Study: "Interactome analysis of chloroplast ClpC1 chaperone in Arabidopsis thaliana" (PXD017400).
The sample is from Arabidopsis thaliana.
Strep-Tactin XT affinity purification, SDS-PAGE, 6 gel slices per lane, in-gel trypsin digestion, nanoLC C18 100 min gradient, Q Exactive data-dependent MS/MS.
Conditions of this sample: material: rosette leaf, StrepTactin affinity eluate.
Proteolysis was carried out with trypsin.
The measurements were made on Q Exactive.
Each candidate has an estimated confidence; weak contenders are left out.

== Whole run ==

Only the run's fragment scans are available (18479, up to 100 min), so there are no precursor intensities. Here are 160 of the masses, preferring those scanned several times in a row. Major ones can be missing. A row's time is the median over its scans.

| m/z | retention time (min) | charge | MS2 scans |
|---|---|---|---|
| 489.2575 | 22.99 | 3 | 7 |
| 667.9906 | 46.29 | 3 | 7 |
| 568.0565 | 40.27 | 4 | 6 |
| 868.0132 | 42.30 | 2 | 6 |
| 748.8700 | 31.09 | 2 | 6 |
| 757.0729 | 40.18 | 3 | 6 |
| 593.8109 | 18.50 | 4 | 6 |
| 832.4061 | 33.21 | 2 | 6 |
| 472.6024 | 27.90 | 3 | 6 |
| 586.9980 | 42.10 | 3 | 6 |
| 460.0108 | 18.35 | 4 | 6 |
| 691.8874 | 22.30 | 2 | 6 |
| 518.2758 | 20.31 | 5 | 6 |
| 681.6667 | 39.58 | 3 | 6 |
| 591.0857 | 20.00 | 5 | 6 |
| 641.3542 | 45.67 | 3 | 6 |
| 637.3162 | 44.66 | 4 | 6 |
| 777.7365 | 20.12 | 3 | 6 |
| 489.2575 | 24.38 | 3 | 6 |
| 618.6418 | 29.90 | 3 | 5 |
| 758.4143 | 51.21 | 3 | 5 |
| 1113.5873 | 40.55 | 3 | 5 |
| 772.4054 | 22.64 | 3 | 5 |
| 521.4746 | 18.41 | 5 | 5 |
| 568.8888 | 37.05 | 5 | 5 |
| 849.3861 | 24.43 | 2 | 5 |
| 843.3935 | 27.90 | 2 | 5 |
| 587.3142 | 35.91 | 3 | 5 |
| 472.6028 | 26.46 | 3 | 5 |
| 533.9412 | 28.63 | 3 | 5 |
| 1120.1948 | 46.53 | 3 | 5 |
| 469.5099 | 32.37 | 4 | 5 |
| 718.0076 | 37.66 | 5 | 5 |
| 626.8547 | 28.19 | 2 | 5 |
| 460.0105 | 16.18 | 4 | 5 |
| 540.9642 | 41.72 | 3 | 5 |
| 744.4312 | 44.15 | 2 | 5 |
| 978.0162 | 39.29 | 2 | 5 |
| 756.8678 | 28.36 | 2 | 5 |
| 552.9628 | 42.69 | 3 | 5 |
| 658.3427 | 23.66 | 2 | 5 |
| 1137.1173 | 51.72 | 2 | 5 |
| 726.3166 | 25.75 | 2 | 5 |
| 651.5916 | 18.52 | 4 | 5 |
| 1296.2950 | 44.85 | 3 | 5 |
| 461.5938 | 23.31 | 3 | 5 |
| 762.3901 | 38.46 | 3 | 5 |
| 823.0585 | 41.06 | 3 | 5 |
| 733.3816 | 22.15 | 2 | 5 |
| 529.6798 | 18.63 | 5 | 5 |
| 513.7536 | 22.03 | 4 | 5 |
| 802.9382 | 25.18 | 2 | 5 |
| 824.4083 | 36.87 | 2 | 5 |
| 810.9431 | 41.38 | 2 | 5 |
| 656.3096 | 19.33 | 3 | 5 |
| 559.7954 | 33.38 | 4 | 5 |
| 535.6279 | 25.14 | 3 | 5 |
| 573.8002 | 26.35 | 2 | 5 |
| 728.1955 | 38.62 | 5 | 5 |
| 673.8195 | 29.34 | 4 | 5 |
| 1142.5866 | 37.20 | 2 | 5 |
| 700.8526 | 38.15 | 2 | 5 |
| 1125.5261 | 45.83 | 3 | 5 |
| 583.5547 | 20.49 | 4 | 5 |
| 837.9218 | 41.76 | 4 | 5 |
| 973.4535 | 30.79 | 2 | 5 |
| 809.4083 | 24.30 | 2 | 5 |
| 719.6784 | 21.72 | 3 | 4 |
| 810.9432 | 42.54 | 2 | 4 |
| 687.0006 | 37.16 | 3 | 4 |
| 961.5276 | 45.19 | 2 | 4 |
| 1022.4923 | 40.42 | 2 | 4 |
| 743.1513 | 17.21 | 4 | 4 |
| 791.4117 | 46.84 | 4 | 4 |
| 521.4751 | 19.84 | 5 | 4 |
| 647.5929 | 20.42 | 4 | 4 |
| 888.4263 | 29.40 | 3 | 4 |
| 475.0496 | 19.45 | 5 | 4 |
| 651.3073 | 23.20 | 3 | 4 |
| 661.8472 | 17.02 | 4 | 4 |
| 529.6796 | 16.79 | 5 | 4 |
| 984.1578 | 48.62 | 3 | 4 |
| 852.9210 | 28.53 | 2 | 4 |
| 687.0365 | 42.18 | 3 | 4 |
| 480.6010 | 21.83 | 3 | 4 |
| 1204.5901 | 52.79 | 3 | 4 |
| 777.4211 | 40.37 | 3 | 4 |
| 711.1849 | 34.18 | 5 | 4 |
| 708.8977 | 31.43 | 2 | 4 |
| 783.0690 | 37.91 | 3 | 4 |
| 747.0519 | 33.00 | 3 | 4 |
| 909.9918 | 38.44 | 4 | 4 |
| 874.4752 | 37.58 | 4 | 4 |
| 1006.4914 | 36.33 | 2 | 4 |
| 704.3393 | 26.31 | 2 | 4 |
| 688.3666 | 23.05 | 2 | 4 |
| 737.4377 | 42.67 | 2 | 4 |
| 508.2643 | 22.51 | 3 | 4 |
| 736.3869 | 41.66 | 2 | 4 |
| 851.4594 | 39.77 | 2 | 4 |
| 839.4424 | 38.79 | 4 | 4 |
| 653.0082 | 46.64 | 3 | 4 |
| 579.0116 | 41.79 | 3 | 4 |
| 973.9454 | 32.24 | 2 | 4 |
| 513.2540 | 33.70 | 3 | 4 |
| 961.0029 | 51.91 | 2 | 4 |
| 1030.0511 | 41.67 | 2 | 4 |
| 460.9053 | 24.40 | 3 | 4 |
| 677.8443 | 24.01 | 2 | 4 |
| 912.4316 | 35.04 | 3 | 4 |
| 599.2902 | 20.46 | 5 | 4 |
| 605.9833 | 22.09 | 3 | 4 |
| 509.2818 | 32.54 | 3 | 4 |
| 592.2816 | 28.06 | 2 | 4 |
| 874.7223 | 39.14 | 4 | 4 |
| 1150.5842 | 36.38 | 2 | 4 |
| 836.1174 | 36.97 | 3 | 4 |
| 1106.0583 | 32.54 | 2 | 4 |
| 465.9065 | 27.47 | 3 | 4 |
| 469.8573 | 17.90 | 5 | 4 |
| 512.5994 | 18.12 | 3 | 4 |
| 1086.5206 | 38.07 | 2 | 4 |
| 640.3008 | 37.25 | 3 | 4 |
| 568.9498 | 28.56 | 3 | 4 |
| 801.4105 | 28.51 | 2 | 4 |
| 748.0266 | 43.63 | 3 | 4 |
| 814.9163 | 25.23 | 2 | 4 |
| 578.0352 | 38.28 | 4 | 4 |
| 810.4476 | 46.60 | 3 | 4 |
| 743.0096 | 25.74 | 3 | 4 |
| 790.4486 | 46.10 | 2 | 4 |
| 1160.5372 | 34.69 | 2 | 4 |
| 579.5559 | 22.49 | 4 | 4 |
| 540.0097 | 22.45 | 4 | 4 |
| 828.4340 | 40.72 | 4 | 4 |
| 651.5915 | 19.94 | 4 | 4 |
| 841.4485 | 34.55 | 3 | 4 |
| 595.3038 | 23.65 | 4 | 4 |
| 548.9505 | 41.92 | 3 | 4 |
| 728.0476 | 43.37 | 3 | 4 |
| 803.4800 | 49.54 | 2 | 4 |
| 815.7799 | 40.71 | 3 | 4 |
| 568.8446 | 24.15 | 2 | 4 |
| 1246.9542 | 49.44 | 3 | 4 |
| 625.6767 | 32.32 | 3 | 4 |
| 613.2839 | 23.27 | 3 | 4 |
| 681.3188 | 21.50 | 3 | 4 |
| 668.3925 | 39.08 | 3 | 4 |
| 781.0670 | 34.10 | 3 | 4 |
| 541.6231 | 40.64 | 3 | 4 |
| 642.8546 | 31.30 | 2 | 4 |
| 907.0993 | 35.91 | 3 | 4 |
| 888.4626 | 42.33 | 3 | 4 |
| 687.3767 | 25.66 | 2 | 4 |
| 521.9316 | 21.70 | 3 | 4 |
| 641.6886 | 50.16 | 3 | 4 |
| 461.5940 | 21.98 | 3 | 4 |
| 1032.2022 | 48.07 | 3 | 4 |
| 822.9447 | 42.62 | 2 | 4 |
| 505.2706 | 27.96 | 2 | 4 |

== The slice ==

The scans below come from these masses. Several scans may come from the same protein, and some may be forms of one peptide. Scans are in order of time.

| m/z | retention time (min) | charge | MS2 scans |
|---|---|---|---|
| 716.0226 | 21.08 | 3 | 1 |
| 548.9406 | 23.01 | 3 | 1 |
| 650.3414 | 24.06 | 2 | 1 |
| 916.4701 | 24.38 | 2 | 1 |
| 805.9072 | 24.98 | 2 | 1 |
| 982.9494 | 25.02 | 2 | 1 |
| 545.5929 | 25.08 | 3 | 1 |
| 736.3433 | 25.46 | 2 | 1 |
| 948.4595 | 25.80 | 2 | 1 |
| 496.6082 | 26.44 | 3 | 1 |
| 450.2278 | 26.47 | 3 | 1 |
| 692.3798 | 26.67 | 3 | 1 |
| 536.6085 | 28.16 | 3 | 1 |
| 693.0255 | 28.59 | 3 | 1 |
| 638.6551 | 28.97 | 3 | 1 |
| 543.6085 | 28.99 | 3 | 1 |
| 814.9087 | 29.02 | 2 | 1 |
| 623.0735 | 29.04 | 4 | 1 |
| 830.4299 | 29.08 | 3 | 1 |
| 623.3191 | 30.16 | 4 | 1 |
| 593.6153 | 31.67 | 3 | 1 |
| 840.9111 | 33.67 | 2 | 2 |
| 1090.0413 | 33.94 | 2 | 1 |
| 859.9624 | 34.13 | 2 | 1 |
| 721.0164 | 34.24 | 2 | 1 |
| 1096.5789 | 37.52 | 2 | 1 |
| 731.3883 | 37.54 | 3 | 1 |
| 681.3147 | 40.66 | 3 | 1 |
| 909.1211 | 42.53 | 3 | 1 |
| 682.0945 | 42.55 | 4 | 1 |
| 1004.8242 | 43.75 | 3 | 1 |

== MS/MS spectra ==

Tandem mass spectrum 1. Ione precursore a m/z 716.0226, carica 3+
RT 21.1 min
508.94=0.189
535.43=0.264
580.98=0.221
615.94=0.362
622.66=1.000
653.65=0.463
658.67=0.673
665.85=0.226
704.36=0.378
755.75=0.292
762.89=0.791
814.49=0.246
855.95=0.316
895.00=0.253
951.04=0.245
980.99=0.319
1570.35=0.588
Proposed peptides:
- ANSYSVH[+57.0215]GAALGEKEVEATR | 15%
- ANSYSVHGAALGEK[+57.0215]EVEATR | 15%
- ANSYSVHGAALGE[+57.0215]KEVEATR | 5%
From: Transketolase-1, chloroplastic (TKL-1, Q8RWV0) (or a close relative), if the peptide is right
Interpreted peaks (best match): 762.89 = y14++, 704.36 = y6+, 980.99 = y18++, 855.95 = y16++, 665.85 = y13++

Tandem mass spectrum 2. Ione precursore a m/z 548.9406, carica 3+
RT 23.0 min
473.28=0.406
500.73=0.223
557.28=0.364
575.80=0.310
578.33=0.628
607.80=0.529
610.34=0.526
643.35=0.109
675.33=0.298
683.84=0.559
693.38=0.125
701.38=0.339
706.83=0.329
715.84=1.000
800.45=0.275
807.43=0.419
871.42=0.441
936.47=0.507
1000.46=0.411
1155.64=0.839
Proposed peptides:
- TLSETLENM[+15.9949]HALNR | 99%
From: Glutamyl-tRNA reductase 1, chloroplastic (HEMA1, P42804)
Interpreted peaks: 715.84 = y12++, 683.84 = y12-CH4SO++, 607.80 = y10++, 610.34 = y5+, 936.47 = y8-CH4SO+, 871.42 = y7+, 807.43 = y7-CH4SO+, 1000.46 = y8+, 473.28 = y4+, 557.28 = y9++, 706.83 = y12-H2O++, 500.73 = y8++, 693.38 = y6-CH4SO+

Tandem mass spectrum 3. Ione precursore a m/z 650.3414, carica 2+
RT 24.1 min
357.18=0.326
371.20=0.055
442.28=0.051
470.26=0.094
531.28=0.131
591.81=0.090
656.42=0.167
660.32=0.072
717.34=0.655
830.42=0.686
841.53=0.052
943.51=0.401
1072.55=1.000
Proposed peptides:
- VQEIIGEC[+57.0215]PVR | 75%
- VQELIGEC[+57.0215]PVR | 25%
From: UDP-glycosyltransferase 88A1 (UGT88A1, Q9LK73)
Interpreted peaks (best match): 1072.55 = y9+, 830.42 = y7+, 717.34 = y6+, 943.51 = y8+, 357.18 = b3+, 531.28 = y4+, 470.26 = b4+, 591.81 = y10-H2O++, 660.32 = y5+, 371.20 = int(QEI)

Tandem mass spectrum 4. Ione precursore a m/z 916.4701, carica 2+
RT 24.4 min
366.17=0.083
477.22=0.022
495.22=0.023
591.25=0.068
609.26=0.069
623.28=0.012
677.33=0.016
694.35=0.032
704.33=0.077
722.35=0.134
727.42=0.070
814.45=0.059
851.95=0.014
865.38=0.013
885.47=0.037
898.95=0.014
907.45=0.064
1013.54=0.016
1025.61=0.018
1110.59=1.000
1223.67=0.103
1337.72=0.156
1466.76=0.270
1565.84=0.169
Proposed peptides:
- EHVENLPQASPEVGGLR | 99%
From: Glutamyl-tRNA reductase 1, chloroplastic (HEMA1, P42804)
Interpreted peaks: 1110.59 = y11+, 1466.76 = y14+, 1565.84 = y15+, 1337.72 = y13+, 722.35 = b6+, 1223.67 = y12+, 366.17 = b3+, 704.33 = b6-H2O+, 727.42 = y7+, 609.26 = b5+, 591.25 = b5-H2O+, 907.45 = precursor-H2O++, 814.45 = y8+, 885.47 = y9+, 495.22 = b4+, 477.22 = b4-H2O+, 1013.54 = y10+, 851.95 = y16++

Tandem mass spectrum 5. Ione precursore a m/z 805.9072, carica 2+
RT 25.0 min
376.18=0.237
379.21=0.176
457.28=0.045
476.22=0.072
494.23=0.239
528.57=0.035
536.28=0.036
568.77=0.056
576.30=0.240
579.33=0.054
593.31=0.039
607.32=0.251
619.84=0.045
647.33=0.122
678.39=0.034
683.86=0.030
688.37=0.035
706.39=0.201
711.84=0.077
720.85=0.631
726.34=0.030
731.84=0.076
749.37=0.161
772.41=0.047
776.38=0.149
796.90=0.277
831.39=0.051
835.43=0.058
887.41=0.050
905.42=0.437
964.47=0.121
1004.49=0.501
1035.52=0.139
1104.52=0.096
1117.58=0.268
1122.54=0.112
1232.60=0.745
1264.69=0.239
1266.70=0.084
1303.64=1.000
Proposed peptides:
- LGHADLVEEASLGDGK | 99%
From: T-complex protein 1 subunit delta (CCT4, Q9LV21)
Interpreted peaks: 1303.64 = y13+, 1232.60 = y12+, 720.85 = y14++, 1004.49 = y10+, 905.42 = y9+, 796.90 = precursor-H2O++, 1117.58 = y11+, 607.32 = b6+, 576.30 = y6+, 494.23 = b5+, 376.18 = y4+, 706.39 = b7+, 379.21 = b4+, 749.37 = y15++, 776.38 = y8+, 1035.52 = b10+, 647.33 = y7+, 964.47 = b9+, 1122.54 = b11+, 1104.52 = b11-H2O+, 711.84 = y14-H2O++, 476.22 = b5-H2O+, 835.43 = b8+, 579.33 = a6+, 887.41 = y9-H2O+, 688.37 = b7-H2O+, 678.39 = a7+

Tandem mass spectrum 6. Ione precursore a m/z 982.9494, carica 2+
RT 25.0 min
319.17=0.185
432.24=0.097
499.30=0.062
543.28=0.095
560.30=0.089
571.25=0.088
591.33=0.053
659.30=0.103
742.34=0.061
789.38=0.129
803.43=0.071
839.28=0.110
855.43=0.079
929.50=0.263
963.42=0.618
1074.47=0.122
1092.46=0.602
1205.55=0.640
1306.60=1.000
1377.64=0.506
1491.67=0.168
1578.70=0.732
Proposed peptides:
- SGIESNATLEC[+71.0371]GGDQIGDK | 90%
From: Aldehyde dehydrogenase family 2 member B4, mitochondrial (ALDH2B4, Q9SU63)
Interpreted peaks: 1306.60 = y12+, 1578.70 = y15+, 1205.55 = y11+, 963.42 = y9+, 1092.46 = y10+, 1377.64 = y13+, 1491.67 = y14+, 789.38 = y8+, 1074.47 = y10-H2O+, 659.30 = b7+, 432.24 = y4+, 543.28 = y5-NH3+, 560.30 = y5+, 855.43 = b9-H2O+, 742.34 = b8-H2O+

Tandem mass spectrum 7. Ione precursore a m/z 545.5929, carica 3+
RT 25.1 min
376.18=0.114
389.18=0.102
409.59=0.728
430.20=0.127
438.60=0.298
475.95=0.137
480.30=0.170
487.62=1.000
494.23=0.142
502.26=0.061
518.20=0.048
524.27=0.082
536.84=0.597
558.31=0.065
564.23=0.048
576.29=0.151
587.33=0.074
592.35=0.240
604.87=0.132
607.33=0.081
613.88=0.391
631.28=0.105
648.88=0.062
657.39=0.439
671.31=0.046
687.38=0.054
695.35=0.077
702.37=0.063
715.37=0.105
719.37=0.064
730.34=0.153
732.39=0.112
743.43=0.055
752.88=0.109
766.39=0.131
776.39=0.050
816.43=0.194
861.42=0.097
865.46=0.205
Proposed peptides:
- LGHADLVEEASLGDGK with an aluminium ion in place of three protons (+23.958 Da) (unlocalised) | 40%
From: T-complex protein 1 subunit delta (CCT4, Q9LV21), if the peptide is right
Interpreted peaks: 730.34 = b7+, 576.29 = y6+, 494.23 = y10-NH3++, 430.20 = b8++, 376.18 = y4+, 631.28 = b6+, 776.39 = y8+, 518.20 = b5+

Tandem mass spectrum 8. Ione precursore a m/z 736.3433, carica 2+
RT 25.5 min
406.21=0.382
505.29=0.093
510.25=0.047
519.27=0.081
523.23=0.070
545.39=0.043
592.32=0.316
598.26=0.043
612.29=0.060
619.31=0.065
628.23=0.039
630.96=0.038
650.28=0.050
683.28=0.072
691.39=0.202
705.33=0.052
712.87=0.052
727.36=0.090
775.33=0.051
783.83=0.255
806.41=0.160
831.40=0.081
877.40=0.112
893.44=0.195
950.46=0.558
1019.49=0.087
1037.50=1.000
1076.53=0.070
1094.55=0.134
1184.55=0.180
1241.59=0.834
Proposed peptides:
- TEGFSGSDVSVC[+57.0215]VK | 99%
From: Protein SUPPRESSOR OF K(+) TRANSPORT GROWTH DEFECT 1 (SKD1, Q9ZNT0)
Interpreted peaks: 1037.50 = y10+, 1241.59 = y12+, 950.46 = y9+, 406.21 = y3+, 592.32 = y5+, 691.39 = y6+, 893.44 = y8+, 1184.55 = y11+, 806.41 = y7+, 1019.49 = y10-H2O+, 612.29 = y12-H2O++, 510.25 = y10-H2O++

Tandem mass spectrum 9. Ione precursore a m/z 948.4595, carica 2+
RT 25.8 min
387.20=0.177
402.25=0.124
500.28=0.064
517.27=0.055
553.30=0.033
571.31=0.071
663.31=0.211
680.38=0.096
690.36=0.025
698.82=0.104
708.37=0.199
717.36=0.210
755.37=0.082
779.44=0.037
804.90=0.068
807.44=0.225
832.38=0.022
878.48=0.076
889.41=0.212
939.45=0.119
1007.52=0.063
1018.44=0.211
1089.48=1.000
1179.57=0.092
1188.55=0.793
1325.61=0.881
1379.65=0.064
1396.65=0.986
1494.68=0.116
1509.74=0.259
Proposed peptides:
- TGEVIAHVAEGDAEDINR | 99%
From: Aldehyde dehydrogenase family 2 member B4, mitochondrial (ALDH2B4, Q9SU63)
Interpreted peaks: 1089.48 = y10+, 1396.65 = y13+, 1325.61 = y12+, 1188.55 = y11+, 1509.74 = y14+, 807.44 = b8+, 889.41 = y8+, 663.31 = y12++, 1018.44 = y9+, 717.36 = y6+, 708.37 = b7+, 402.25 = y3+, 939.45 = precursor-H2O++, 1494.68 = b15+, 698.82 = y13++, 680.38 = a7+, 1179.57 = b12+, 755.37 = y14++, 878.48 = b9+, 571.31 = b6+, 804.90 = y15++, 1379.65 = b14+, 1007.52 = b10+, 517.27 = y4+, 779.44 = a8+, 553.30 = b6-H2O+, 690.36 = b7-H2O+, 832.38 = y7+

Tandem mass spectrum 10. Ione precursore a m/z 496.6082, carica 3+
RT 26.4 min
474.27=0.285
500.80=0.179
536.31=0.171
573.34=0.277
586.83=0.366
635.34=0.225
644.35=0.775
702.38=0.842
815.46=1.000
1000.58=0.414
Proposed peptides:
- SLDTAGKIEVLADR | 99%
From: Rubisco accumulation factor 1.1, chloroplastic (RAF1.1, Q9LKR8)
Interpreted peaks: 815.46 = y7+, 702.38 = y6+, 644.35 = y12++, 1000.58 = y9+, 586.83 = y11++, 474.27 = y4+, 573.34 = y5+, 635.34 = y12-H2O++, 500.80 = y9++, 536.31 = y10++

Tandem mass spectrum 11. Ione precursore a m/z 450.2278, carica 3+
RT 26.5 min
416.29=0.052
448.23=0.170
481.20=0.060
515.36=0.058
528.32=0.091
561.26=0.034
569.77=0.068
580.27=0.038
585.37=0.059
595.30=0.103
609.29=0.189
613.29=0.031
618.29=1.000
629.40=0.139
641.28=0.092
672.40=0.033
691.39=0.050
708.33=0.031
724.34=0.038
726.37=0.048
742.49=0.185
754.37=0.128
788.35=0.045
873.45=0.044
Proposed peptides:
- LPREEEFWSR | 99%
From: NADPH-dependent thioredoxin reductase 3 (NTRC, O22229)
Interpreted peaks: 618.29 = y9++, 609.29 = y9-H2O++, 448.23 = y3+, 754.37 = b6+, 595.30 = y4+, 641.28 = int(PREEE), 569.77 = y8++, 788.35 = int(PREEEF), 724.34 = y5+, 561.26 = y8-NH3++

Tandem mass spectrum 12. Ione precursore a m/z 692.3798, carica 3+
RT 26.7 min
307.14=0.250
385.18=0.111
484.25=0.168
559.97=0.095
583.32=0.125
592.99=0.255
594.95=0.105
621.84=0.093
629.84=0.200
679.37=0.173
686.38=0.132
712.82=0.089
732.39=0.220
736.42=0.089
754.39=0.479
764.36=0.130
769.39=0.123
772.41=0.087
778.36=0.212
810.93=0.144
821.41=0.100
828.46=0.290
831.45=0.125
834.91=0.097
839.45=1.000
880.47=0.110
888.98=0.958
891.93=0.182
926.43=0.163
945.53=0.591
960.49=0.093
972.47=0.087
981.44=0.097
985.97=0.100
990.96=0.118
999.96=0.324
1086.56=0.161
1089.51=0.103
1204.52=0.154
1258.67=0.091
Proposed peptides:
- GQIVGIHQRPGDLGLNIC[+57.0215]K | 99%
From: Putative elongation factor TypA-like SVR3, chloroplastic (SVR3, F4K410)
Interpreted peaks: 839.45 = y15++, 888.98 = y16++, 945.53 = y17++, 754.39 = y13++, 828.46 = b16++, 592.99 = y16+++, 307.14 = y2+, 629.84 = b12++, 1086.56 = y10+, 810.93 = y14++, 686.38 = b13++, 880.47 = y16-NH3++, 621.84 = y11++, 1258.67 = b12+, 972.47 = y9-NH3+

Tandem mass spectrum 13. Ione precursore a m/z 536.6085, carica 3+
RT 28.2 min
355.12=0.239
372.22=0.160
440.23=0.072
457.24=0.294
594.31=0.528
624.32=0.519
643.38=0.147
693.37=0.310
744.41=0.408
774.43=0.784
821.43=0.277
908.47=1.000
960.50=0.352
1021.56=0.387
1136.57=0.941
Proposed peptides:
- ITEQDLSQVHYFK | 99%
From: Cytochrome P450 71B7 (CYP71B7, Q96514)
Interpreted peaks: 908.47 = y7+, 1136.57 = y9+, 594.31 = y4+, 624.32 = y10-NH3++, 1021.56 = y8+, 693.37 = y5+, 457.24 = y3+, 821.43 = y6+

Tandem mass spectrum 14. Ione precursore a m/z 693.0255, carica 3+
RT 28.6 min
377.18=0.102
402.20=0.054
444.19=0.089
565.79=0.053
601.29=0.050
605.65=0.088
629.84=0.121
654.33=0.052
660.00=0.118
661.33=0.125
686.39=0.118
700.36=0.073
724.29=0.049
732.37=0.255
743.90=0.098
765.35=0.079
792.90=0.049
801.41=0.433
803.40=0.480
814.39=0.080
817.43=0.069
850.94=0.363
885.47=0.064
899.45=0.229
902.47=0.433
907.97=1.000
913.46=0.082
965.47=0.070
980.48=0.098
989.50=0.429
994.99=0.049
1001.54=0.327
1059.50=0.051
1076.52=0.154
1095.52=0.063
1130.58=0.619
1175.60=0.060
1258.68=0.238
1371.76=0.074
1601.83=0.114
Proposed peptides:
- VYNVDDLKEVVAANKEDR | 99%
From: Glutamyl-tRNA reductase 1, chloroplastic (HEMA1, P42804) (or a close relative)
Interpreted peaks: 907.97 = y16++, 1130.58 = y10+, 803.40 = y7+, 801.41 = y14++, 902.47 = y8+, 989.50 = y17++, 850.94 = y15++, 1001.54 = y9+, 732.37 = y6+, 1258.68 = y11+, 899.45 = y16-NH3++, 1076.52 = b9+, 661.33 = y5+, 629.84 = y11++, 686.39 = y12++, 660.00 = y17+++, 1601.83 = y14+, 377.18 = b3+, 743.90 = y13++, 605.65 = y16+++, 1371.76 = y12+, 700.36 = b13-NH3++, 885.47 = b16-H2O++, 1175.60 = b10+, 402.20 = y7++, 565.79 = y10++, 1059.50 = b9-NH3+, 792.90 = y14-NH3++

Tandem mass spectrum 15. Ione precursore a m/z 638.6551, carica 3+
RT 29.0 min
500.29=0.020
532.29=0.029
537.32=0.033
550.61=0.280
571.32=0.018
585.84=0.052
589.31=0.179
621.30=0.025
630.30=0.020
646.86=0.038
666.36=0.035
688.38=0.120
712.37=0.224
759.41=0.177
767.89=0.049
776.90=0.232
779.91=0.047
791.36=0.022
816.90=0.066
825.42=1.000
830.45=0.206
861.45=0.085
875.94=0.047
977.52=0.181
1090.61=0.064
Proposed peptides:
- YTPEMLREEVEAYKR | 99%
From: Adenylosuccinate synthetase, chloroplastic (PURA, Q96529)
Interpreted peaks: 825.42 = y13++, 550.61 = y13+++, 776.90 = y12++, 712.37 = y11++, 816.90 = y13-NH3++, 767.89 = y12-H2O++, 875.94 = y14++, 646.86 = y10++, 666.36 = y5+, 537.32 = y4+

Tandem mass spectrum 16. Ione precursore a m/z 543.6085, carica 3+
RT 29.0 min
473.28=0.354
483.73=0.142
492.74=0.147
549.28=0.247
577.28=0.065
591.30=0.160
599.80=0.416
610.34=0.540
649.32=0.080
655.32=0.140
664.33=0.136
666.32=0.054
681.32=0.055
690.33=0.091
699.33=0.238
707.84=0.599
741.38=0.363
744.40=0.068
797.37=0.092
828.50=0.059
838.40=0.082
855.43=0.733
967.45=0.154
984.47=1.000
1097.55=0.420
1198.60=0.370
Against scan 2, the neutral mass is about 16.00 Da lighter. The peaks in common include that scan's y4+ and y5+. Shifted by that mass, divided by the ion's charge: scan 2's y7+ to 855.43, y8+ to 984.47, y8++ to 492.74, y9++ to 549.28, y10++ to 599.80.
Proposed peptides:
- TLSETLENMHALNR | 99%
From: Glutamyl-tRNA reductase 1, chloroplastic (HEMA1, P42804)
Interpreted peaks: 984.47 = y8+, 855.43 = y7+, 707.84 = y12++, 610.34 = y5+, 1097.55 = y9+, 599.80 = y10++, 1198.60 = y10+, 741.38 = y6+, 473.28 = y4+, 549.28 = y9++, 699.33 = y12-NH3++, 591.30 = y10-NH3++, 967.45 = y8-NH3+, 492.74 = y8++, 483.73 = y8-H2O++, 655.32 = y11-H2O++, 664.33 = y11++, 838.40 = y7-NH3+

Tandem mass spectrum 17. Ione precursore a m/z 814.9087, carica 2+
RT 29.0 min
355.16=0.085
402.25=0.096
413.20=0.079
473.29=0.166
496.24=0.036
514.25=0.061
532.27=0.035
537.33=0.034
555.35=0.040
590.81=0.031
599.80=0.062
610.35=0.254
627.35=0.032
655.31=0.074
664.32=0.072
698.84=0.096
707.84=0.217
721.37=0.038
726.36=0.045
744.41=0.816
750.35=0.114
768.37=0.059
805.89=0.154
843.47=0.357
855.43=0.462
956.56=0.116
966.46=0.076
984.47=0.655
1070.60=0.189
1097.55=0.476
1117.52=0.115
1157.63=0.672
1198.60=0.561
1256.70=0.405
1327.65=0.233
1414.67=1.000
Same neutral mass as scan 16, at another charge and at about the same time. The peaks in common include scan 16's y5+, y7+, y8+, y9+, y10+, y10++, y11++ and y12++.
Proposed peptides:
- TLSETLENMHALNR | 99%
From: Glutamyl-tRNA reductase 1, chloroplastic (HEMA1, P42804)
Interpreted peaks: 1414.67 = y12+, 984.47 = y8+, 1198.60 = y10+, 1097.55 = y9+, 855.43 = y7+, 610.35 = y5+, 1327.65 = y11+, 707.84 = y12++, 805.89 = precursor-H2O++, 698.84 = y12-H2O++, 413.20 = b4-H2O+, 966.46 = y8-H2O+, 655.31 = y11-H2O++, 664.32 = y11++, 599.80 = y10++, 514.25 = b5-H2O+, 532.27 = b5+, 627.35 = b6-H2O+
Probable co-eluting peptide: GESVVSNLVPVQSASR, 2+, precursor 814.94. Ions: 843.47 = y8+, 956.56 = y9+, 1070.60 = y10+, 1157.63 = y11+, 1256.70 = y12+

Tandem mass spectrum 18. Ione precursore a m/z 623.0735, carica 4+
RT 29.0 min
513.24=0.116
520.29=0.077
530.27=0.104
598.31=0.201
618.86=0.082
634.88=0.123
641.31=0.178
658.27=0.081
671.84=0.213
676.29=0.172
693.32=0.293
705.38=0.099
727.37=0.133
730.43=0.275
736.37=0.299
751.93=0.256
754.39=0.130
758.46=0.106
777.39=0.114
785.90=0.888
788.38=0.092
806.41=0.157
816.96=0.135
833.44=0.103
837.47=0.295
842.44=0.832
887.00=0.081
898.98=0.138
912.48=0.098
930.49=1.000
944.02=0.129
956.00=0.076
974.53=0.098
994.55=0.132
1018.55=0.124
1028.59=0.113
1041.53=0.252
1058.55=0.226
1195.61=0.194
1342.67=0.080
Proposed peptides:
- YLTSNNLLVEFHQPQTEEAKK | 99%
From: NADPH-dependent thioredoxin reductase 3 (NTRC, O22229)
Interpreted peaks: 930.49 = y8+, 785.90 = y13++, 842.44 = y14++, 736.37 = y12++, 693.32 = b6+, 1041.53 = y9-NH3+, 1058.55 = y9+, 671.84 = y11++, 598.31 = y10++, 1195.61 = y10+, 676.29 = b6-NH3+, 806.41 = b7+, 898.98 = y15++, 727.37 = y12-H2O++, 1018.55 = b9+, 777.39 = y13-NH3++, 833.44 = y7+, 705.38 = y6+, 912.48 = y8-H2O+, 1342.67 = y11+, 956.00 = y16++

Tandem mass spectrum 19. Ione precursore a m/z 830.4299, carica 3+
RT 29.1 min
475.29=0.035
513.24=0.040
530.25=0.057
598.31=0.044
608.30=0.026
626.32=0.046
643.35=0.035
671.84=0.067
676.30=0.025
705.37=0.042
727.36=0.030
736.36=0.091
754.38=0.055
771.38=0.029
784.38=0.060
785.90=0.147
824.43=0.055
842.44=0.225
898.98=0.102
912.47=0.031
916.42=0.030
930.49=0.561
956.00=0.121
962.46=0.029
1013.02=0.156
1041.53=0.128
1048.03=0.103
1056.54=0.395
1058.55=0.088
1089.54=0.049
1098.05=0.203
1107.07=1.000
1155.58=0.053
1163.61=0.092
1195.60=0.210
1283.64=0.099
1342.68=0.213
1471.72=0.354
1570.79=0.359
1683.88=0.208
The same neutral mass as scan 18, in a different charge state and at about the same time. Recurring here: that scan's y10++, y11+, y11++, y12++, y13++, y14++, y15++ and y16++.
Proposed peptides:
- YLTSNNLLVEFHQPQTEEAKK | 99%
From: NADPH-dependent thioredoxin reductase 3 (NTRC, O22229)
Interpreted peaks: 1107.07 = y19++, 930.49 = y8+, 1056.54 = y18++, 1570.79 = y13+, 1471.72 = y12+, 842.44 = y14++, 1342.68 = y11+, 1195.60 = y10+, 1683.88 = y14+, 1098.05 = y19-H2O++, 1013.02 = y17++, 785.90 = y13++, 1041.53 = y9-NH3+, 956.00 = y16++, 1048.03 = y18-NH3++, 898.98 = y15++, 1163.61 = y20++, 736.36 = y12++, 1058.55 = y9+, 671.84 = y11++, 824.43 = precursor-H2O+++, 598.31 = y10++, 705.37 = y6+, 475.29 = y4+, 912.47 = y8-H2O+, 727.36 = y12-H2O++, 676.30 = b6-NH3+

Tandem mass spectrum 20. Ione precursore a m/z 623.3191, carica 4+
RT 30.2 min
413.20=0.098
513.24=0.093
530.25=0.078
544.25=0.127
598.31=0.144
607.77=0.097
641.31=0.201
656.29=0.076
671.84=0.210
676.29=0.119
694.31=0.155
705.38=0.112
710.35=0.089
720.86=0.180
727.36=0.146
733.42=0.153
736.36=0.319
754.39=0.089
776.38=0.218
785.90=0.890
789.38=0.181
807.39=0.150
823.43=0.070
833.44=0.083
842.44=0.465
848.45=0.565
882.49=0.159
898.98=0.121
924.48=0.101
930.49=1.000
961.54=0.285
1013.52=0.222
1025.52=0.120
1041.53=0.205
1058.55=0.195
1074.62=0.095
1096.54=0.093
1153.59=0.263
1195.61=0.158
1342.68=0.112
Compared with scan 19, the neutral mass is about 0.98 Da heavier. Shared peaks include scan 19's y10+, y10++, y11+, y11++, y12++, y13++, y14++ and y15++. Shifted by that mass, divided by the ion's charge: that scan's y17++ to 1013.52.
Proposed peptides:
- YLTSNN[+0.9840]LLVEFHQPQTEEAKK | 60%
- YLTSN[+0.9840]NLLVEFHQPQTEEAKK | 35%
From: NADPH-dependent thioredoxin reductase 3 (NTRC, O22229)
Interpreted peaks (best match): 930.49 = y8+, 785.90 = y13++, 842.44 = y14++, 736.36 = y12++, 1013.52 = y17++, 671.84 = y11++, 1041.53 = y9-NH3+, 1058.55 = y9+, 789.38 = b7-H2O+, 1195.61 = y10+, 694.31 = b6+, 807.39 = b7+, 727.36 = y12-H2O++, 598.31 = y10++, 898.98 = y15++, 676.29 = b6-H2O+, 705.38 = y6+, 1342.68 = y11+, 833.44 = y7+, 656.29 = int(PQTEEA)

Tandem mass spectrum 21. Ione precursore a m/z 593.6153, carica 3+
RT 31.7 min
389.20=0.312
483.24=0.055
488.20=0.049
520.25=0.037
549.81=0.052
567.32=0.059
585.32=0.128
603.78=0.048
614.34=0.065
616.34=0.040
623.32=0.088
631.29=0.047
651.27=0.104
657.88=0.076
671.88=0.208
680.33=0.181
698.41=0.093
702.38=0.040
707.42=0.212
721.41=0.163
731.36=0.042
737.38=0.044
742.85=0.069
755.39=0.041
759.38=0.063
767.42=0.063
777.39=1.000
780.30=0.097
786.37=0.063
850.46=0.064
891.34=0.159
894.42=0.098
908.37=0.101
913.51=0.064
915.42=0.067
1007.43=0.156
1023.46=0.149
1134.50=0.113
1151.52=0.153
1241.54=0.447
Proposed peptides:
- FFSFVQEYDEKDPK | 90%
From: Guanosine nucleotide diphosphate dissociation inhibitor 2 (GDI2, O24653)
Interpreted peaks: 1151.52 = y9+, 1023.46 = y8+, 1134.50 = y9-NH3+, 894.42 = y7+, 742.85 = y12++, 731.36 = y6+, 616.34 = y5+

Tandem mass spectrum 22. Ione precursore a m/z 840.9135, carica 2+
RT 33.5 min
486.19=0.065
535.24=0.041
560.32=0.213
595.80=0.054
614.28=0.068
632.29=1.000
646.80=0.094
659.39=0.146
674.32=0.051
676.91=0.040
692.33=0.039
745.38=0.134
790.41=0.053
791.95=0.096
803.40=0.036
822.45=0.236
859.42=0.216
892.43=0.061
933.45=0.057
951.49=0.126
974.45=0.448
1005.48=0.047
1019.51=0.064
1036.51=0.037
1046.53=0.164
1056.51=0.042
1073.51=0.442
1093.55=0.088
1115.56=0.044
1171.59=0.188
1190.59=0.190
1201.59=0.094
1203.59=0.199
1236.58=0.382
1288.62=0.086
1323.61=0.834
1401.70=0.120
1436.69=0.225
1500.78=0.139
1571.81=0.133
Proposed peptides:
- MLISYVDNLPSGDEK | 99%
From: Hexokinase-1 (HXK1, Q42525)
Interpreted peaks: 632.29 = y6+, 1323.61 = y12+, 974.45 = y9+, 1073.51 = y10+, 1236.58 = y11+, 1436.69 = y13+, 859.42 = y8+, 745.38 = y7+, 614.28 = y6-H2O+, 486.19 = int(PSGDE), 535.24 = y5+
Probable co-eluting peptide: GM[+15.9949]VDSVFQAPM[+15.9949]GTGTHHAVLSSYEYVSQGLR, 4+, precursor 839.90. Ions: 822.45 = y7+, 951.49 = y8+, 1201.59 = y10+, 1288.62 = y11+, 1401.70 = y12+, 1500.78 = y13+, 1571.81 = y14+

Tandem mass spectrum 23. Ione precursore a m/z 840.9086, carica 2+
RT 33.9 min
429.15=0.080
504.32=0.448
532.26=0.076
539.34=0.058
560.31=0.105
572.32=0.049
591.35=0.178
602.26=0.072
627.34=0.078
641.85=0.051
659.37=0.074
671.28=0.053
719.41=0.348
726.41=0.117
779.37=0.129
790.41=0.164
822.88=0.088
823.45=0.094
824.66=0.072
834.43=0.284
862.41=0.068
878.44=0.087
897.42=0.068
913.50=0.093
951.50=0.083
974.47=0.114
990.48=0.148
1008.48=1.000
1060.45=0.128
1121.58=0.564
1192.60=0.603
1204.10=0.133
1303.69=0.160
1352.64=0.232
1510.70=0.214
Proposed peptides:
- GISAC[+57.0215]AIC[+71.0371]DGASPLFK | 90%
From: NADPH-dependent thioredoxin reductase 3 (NTRC, O22229)
Interpreted peaks: 1008.48 = y9+, 1192.60 = y11+, 1121.58 = y10+, 504.32 = y4+, 719.41 = y7+, 834.43 = y8+, 1352.64 = y12+, 1510.70 = y14+, 591.35 = y5+, 990.48 = y9-H2O+

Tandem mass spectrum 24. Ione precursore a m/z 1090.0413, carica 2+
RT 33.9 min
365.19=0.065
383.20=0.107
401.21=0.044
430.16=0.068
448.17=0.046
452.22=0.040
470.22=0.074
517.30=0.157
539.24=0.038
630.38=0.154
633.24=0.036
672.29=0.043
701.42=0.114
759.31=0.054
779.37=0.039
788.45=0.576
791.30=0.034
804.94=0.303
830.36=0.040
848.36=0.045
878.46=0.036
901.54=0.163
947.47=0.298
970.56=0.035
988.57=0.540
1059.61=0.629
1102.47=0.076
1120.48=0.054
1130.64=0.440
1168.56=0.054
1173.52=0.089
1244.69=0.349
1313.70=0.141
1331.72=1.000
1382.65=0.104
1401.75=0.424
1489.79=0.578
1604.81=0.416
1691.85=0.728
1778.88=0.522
Proposed peptides:
- ELSASSDSASNAASISALEQLK | 99%
From: Glutamyl-tRNA reductase 1, chloroplastic (HEMA1, P42804)
Interpreted peaks: 1331.72 = y13+, 1691.85 = y17+, 1059.61 = y10+, 1489.79 = y15+, 788.45 = y7+, 988.57 = y9+, 1778.88 = y18+, 1130.64 = y11+, 1604.81 = y16+, 1244.69 = y12+, 901.54 = y8+, 517.30 = y4+, 630.38 = y5+, 1313.70 = y13-H2O+, 701.42 = y6+, 1102.47 = b12-H2O+, 470.22 = b5-H2O+, 1120.48 = b12+, 759.31 = b8-H2O+, 848.36 = b9+, 401.21 = b4+, 672.29 = b7-H2O+, 830.36 = b9-H2O+, 970.56 = y9-H2O+

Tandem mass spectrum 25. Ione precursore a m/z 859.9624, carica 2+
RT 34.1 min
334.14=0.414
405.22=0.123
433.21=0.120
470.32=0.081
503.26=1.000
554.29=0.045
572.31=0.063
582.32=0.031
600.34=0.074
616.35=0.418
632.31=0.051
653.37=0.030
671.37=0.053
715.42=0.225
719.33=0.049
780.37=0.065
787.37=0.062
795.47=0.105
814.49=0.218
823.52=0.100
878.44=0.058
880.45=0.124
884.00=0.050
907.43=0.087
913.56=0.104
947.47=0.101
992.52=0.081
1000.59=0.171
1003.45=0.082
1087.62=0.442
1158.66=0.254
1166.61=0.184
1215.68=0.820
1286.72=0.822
Proposed peptides:
- FGEVAGASSVVVLPVC[+57.0215]K | 99%
From: Rubisco accumulation factor 1.1, chloroplastic (RAF1.1, Q9LKR8)
Interpreted peaks: 503.26 = y4+, 1286.72 = y13+, 1215.68 = y12+, 1087.62 = y10+, 616.35 = y5+, 334.14 = b3+, 1158.66 = y11+, 715.42 = y6+, 814.49 = y7+, 1000.59 = y9+, 433.21 = b4+, 913.56 = y8+, 632.31 = b7+, 719.33 = b8+

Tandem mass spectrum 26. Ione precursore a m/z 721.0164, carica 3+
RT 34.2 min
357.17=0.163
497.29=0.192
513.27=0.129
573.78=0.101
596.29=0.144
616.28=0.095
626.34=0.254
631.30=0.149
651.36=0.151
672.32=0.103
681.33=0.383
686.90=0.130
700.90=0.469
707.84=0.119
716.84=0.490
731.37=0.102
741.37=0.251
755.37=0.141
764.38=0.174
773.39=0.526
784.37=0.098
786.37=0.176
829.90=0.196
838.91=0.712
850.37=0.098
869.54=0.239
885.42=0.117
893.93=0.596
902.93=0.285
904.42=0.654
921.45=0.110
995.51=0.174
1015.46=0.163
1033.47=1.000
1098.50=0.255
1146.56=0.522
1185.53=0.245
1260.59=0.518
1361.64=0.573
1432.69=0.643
Proposed peptides:
- DGALQMLATNIEYDEHKGR | 99%
From: Putative elongation factor TypA-like SVR3, chloroplastic (SVR3, F4K410)
Interpreted peaks: 1033.47 = y8+, 838.91 = y14++, 904.42 = y7+, 1432.69 = y12+, 893.93 = y15-H2O++, 1361.64 = y11+, 773.39 = y13++, 1146.56 = y9+, 1260.59 = y10+, 716.84 = y12++, 681.33 = y11++, 902.93 = y15++, 626.34 = y5+, 741.37 = y6+, 829.90 = y14-H2O++, 497.29 = y4+, 764.38 = y13-H2O++, 357.17 = b4+, 1015.46 = y8-H2O+, 707.84 = y12-H2O++, 672.32 = y11-H2O++, 573.78 = y9++, 616.28 = b6+

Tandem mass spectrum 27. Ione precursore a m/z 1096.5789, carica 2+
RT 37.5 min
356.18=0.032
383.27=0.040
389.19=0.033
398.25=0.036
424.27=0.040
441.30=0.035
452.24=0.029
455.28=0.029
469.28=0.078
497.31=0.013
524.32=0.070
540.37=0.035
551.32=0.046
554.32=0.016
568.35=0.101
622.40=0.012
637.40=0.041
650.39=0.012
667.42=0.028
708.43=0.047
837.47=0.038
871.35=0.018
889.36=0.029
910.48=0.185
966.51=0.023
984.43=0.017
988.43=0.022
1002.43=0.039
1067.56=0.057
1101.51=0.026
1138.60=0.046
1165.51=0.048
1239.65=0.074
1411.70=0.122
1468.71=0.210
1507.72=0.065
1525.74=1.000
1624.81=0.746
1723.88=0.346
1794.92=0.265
Proposed peptides:
- GQVLAVVGGGDTATEEALYLTK | 99%
From: NADPH-dependent thioredoxin reductase 3 (NTRC, O22229)
Interpreted peaks: 1525.74 = y15+, 1624.81 = y16+, 1723.88 = y17+, 1794.92 = y18+, 1468.71 = y14+, 1411.70 = y13+, 568.35 = b6+, 469.28 = b5+, 1239.65 = y11+, 1507.72 = y15-H2O+, 1067.56 = y9+, 708.43 = y6+, 551.32 = b6-NH3+, 1138.60 = y10+, 637.40 = y5+, 837.47 = y7+, 667.42 = b7+, 966.51 = y8+, 650.39 = b7-NH3+

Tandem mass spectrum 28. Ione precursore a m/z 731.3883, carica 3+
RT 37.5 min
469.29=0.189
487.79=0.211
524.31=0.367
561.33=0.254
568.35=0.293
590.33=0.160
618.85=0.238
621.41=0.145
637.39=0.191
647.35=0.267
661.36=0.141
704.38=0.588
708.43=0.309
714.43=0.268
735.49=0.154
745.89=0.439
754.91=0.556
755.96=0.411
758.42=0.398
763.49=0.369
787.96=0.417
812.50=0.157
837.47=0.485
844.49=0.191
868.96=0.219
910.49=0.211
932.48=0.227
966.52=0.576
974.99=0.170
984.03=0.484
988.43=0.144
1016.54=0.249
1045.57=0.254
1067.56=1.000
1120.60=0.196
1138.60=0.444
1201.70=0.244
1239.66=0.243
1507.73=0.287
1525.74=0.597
Same neutral mass as scan 27, at another charge and at about the same time. The peaks in common include scan 27's y5+, y6+, y7+, y8+, y9+, y10+, y11+ and y15+.
Proposed peptides:
- GQVLAVVGGGDTATEEALYLTK | 90%
From: NADPH-dependent thioredoxin reductase 3 (NTRC, O22229)
Interpreted peaks: 1067.56 = y9+, 1525.74 = y15+, 966.52 = y8+, 837.47 = y7+, 1138.60 = y10+, 524.31 = y4+, 708.43 = y6+, 568.35 = b6+, 1507.73 = y15-H2O+, 1239.66 = y11+, 1120.60 = y10-H2O+, 637.39 = y5+

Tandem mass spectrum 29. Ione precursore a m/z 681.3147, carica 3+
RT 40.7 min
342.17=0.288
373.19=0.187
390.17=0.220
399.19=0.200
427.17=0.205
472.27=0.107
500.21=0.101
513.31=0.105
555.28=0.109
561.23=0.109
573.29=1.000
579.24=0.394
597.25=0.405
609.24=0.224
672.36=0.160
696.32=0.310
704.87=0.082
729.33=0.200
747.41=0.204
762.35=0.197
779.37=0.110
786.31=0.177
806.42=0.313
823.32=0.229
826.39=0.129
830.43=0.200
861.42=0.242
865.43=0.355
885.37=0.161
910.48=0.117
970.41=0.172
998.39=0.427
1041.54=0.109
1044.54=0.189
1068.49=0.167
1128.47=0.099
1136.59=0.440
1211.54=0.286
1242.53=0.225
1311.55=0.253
Proposed peptides:
- NNLGWPYEPFQVPDDVK with an aluminium ion in place of three protons (+23.958 Da) (unlocalised) | 40%
From: Transketolase-1, chloroplastic (TKL-1, Q8RWV0), if the peptide is right
Interpreted peaks: 573.29 = y5+, 998.39 = b8+, 342.17 = b3+, 1242.53 = b10+, 399.19 = b4+, 729.33 = y12++, 1044.54 = y9+, 373.19 = int(PFQ), 672.36 = y6+, 555.28 = y5-H2O+

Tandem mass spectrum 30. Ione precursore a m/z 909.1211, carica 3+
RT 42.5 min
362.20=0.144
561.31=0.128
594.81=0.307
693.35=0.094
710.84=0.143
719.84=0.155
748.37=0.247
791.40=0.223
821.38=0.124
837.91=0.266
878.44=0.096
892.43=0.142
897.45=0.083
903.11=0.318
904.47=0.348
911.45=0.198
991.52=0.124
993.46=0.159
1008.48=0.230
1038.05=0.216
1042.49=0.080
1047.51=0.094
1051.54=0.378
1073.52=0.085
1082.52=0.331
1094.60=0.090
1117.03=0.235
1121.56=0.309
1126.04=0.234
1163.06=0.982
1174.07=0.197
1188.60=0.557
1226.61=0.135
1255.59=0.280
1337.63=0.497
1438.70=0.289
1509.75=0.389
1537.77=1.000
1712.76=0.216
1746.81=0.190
Proposed peptides:
- YADRLEPYITDTVHFINDSISQK | 99%
From: Adenylosuccinate synthetase, chloroplastic (PURA, Q96529)
Interpreted peaks: 1537.77 = b13+, 1188.60 = y10+, 1337.63 = b11+, 1509.75 = a13+, 1051.54 = y9+, 904.47 = y8+, 1082.52 = b18++, 903.11 = precursor-H2O+++, 1121.56 = b9+, 594.81 = y10++, 1438.70 = b12+, 837.91 = b14++, 748.37 = b6+, 1117.03 = b19-H2O++, 1126.04 = b19++, 1008.48 = b8+, 791.40 = y7+, 911.45 = b15++, 1174.07 = b20-NH3++, 719.84 = b12++, 362.20 = y3+, 710.84 = b12-H2O++, 1073.52 = b18-H2O++

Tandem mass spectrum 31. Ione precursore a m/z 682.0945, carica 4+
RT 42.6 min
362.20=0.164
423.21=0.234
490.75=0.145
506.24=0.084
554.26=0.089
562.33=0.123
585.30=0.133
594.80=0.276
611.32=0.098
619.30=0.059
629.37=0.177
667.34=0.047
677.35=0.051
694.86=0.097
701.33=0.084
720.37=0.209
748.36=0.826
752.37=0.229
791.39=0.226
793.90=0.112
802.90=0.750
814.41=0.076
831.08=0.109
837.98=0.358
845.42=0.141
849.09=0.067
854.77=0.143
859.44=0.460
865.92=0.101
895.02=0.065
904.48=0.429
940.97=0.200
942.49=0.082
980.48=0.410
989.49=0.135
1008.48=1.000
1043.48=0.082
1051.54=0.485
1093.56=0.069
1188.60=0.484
Same neutral mass as scan 30, in a different charge state and at about the same time. The peaks in common include scan 30's b6+, b8+, y3+, y7+, y8+, y9+, y10+ and y10++.
Proposed peptides:
- YADRLEPYITDTVHFINDSISQK | 99%
From: Adenylosuccinate synthetase, chloroplastic (PURA, Q96529)
Interpreted peaks: 1008.48 = b8+, 748.36 = b6+, 802.90 = y14++, 1051.54 = y9+, 1188.60 = y10+, 859.44 = y15++, 904.48 = y8+, 980.48 = a8+, 594.80 = y10++, 423.21 = b7++, 752.37 = y13++, 791.39 = y7+, 720.37 = a6+, 940.97 = y16++, 362.20 = y3+, 854.77 = y22+++, 845.42 = b7+, 989.49 = y17++, 793.90 = y14-H2O++, 831.08 = y21+++, 694.86 = y12++, 506.24 = b4+, 677.35 = y6+

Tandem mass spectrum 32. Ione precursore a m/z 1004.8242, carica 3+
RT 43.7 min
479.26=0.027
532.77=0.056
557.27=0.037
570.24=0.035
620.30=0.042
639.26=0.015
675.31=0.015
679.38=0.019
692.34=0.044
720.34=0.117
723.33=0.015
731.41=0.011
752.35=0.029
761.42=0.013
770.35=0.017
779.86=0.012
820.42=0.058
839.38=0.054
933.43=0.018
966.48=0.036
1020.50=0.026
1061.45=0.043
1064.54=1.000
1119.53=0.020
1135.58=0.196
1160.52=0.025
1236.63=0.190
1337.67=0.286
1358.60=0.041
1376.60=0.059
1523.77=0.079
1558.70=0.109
Proposed peptides:
- WGAELYPEDVESLSVTTAPFTVQTSER | 90%
From: NADPH-dependent thioredoxin reductase 3 (NTRC, O22229)
Interpreted peaks: 1064.54 = y9+, 1337.67 = y12+, 1135.58 = y10+, 1236.63 = y11+, 720.34 = b6+, 1558.70 = b14-H2O+, 1523.77 = y14+, 1376.60 = b12+, 820.42 = y7+, 532.77 = y9++, 692.34 = a6+, 1061.45 = b9+, 620.30 = y5+, 1358.60 = b12-H2O+, 557.27 = b5+, 570.24 = int(PEDVE), 1160.52 = b10+

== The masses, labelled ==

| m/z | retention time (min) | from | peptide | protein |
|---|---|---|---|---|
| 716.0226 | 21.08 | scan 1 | ANSYSVH[+57.0215]GAALGEKEVEATR (only a guess) | TKL-1 (or a close relative), if the peptide is right |
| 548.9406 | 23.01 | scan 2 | TLSETLENM[+15.9949]HALNR | HEMA1 |
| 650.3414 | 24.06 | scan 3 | VQEIIGEC[+57.0215]PVR (I or L uncertain) | UGT88A1 |
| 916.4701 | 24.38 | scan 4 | EHVENLPQASPEVGGLR | HEMA1 |
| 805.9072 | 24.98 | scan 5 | LGHADLVEEASLGDGK | CCT4 |
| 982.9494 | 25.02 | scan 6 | SGIESNATLEC[+71.0371]GGDQIGDK | ALDH2B4 |
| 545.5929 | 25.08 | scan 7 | LGHADLVEEASLGDGK with an aluminium ion in place of three protons (+23.958 Da); the site is not settled (only a guess) | CCT4, if the peptide is right |
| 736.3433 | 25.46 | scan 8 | TEGFSGSDVSVC[+57.0215]VK | SKD1 |
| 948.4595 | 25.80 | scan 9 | TGEVIAHVAEGDAEDINR | ALDH2B4 |
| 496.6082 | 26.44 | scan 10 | SLDTAGKIEVLADR | RAF1.1 |
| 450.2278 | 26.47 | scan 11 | LPREEEFWSR | NTRC |
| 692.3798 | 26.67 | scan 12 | GQIVGIHQRPGDLGLNIC[+57.0215]K | SVR3 |
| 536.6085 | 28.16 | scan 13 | ITEQDLSQVHYFK | CYP71B7 |
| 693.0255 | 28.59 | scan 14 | VYNVDDLKEVVAANKEDR | HEMA1 (or a close relative) |
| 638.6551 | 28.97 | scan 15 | YTPEMLREEVEAYKR | PURA |
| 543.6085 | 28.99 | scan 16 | TLSETLENMHALNR | HEMA1 |
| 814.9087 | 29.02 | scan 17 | TLSETLENMHALNR | HEMA1 |
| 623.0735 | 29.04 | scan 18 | YLTSNNLLVEFHQPQTEEAKK | NTRC |
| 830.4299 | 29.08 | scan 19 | YLTSNNLLVEFHQPQTEEAKK | NTRC |
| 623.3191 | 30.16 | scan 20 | YLTSNN[+0.9840]LLVEFHQPQTEEAKK (site uncertain) | NTRC |
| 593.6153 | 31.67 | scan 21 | FFSFVQEYDEKDPK | GDI2 |
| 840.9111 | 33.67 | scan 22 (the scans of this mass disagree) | MLISYVDNLPSGDEK | HXK1 |
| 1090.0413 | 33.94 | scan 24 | ELSASSDSASNAASISALEQLK | HEMA1 |
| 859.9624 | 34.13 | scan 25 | FGEVAGASSVVVLPVC[+57.0215]K | RAF1.1 |
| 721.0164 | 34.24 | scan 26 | DGALQMLATNIEYDEHKGR | SVR3 |
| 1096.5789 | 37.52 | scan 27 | GQVLAVVGGGDTATEEALYLTK | NTRC |
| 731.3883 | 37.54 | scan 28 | GQVLAVVGGGDTATEEALYLTK | NTRC |
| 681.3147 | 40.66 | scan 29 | NNLGWPYEPFQVPDDVK with an aluminium ion in place of three protons (+23.958 Da); the site is not settled (only a guess) | TKL-1, if the peptide is right |
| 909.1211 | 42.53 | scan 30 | YADRLEPYITDTVHFINDSISQK | PURA |
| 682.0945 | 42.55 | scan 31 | YADRLEPYITDTVHFINDSISQK | PURA |
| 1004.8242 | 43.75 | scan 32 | WGAELYPEDVESLSVTTAPFTVQTSER | NTRC |

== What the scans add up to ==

- Scans 2, 4, 14, 16, 17 and 24: 4 peptides of Glutamyl-tRNA reductase 1, chloroplastic (HEMA1, P42804). These scans cover residues 62-83, 359-375, 398-415 and 508-521 of its 543 residues. 1 of the peptides could also come from a close relative.
- Scans 6 and 9: 2 peptides of Aldehyde dehydrogenase family 2 member B4, mitochondrial (ALDH2B4, Q9SU63). These scans cover residues 82-99 and 396-414 of its 538 residues.
- Scans 10 and 25: 2 peptides of Rubisco accumulation factor 1.1, chloroplastic (RAF1.1, Q9LKR8). These scans cover residues 71-84 and 280-296 of its 434 residues.
- Scans 11, 18, 19, 20, 23, 27, 28 and 32: 5 peptides of NADPH-dependent thioredoxin reductase 3 (NTRC, O22229). These scans cover residues 157-183, 203-250 and 390-410 of its 529 residues.
- Scans 12 and 26: 2 peptides of Putative elongation factor TypA-like SVR3, chloroplastic (SVR3, F4K410). These scans cover residues 279-297 and 598-616 of its 675 residues.
- Scans 15, 30 and 31: 2 peptides of Adenylosuccinate synthetase, chloroplastic (PURA, Q96529). These scans cover residues 243-280 of its 490 residues.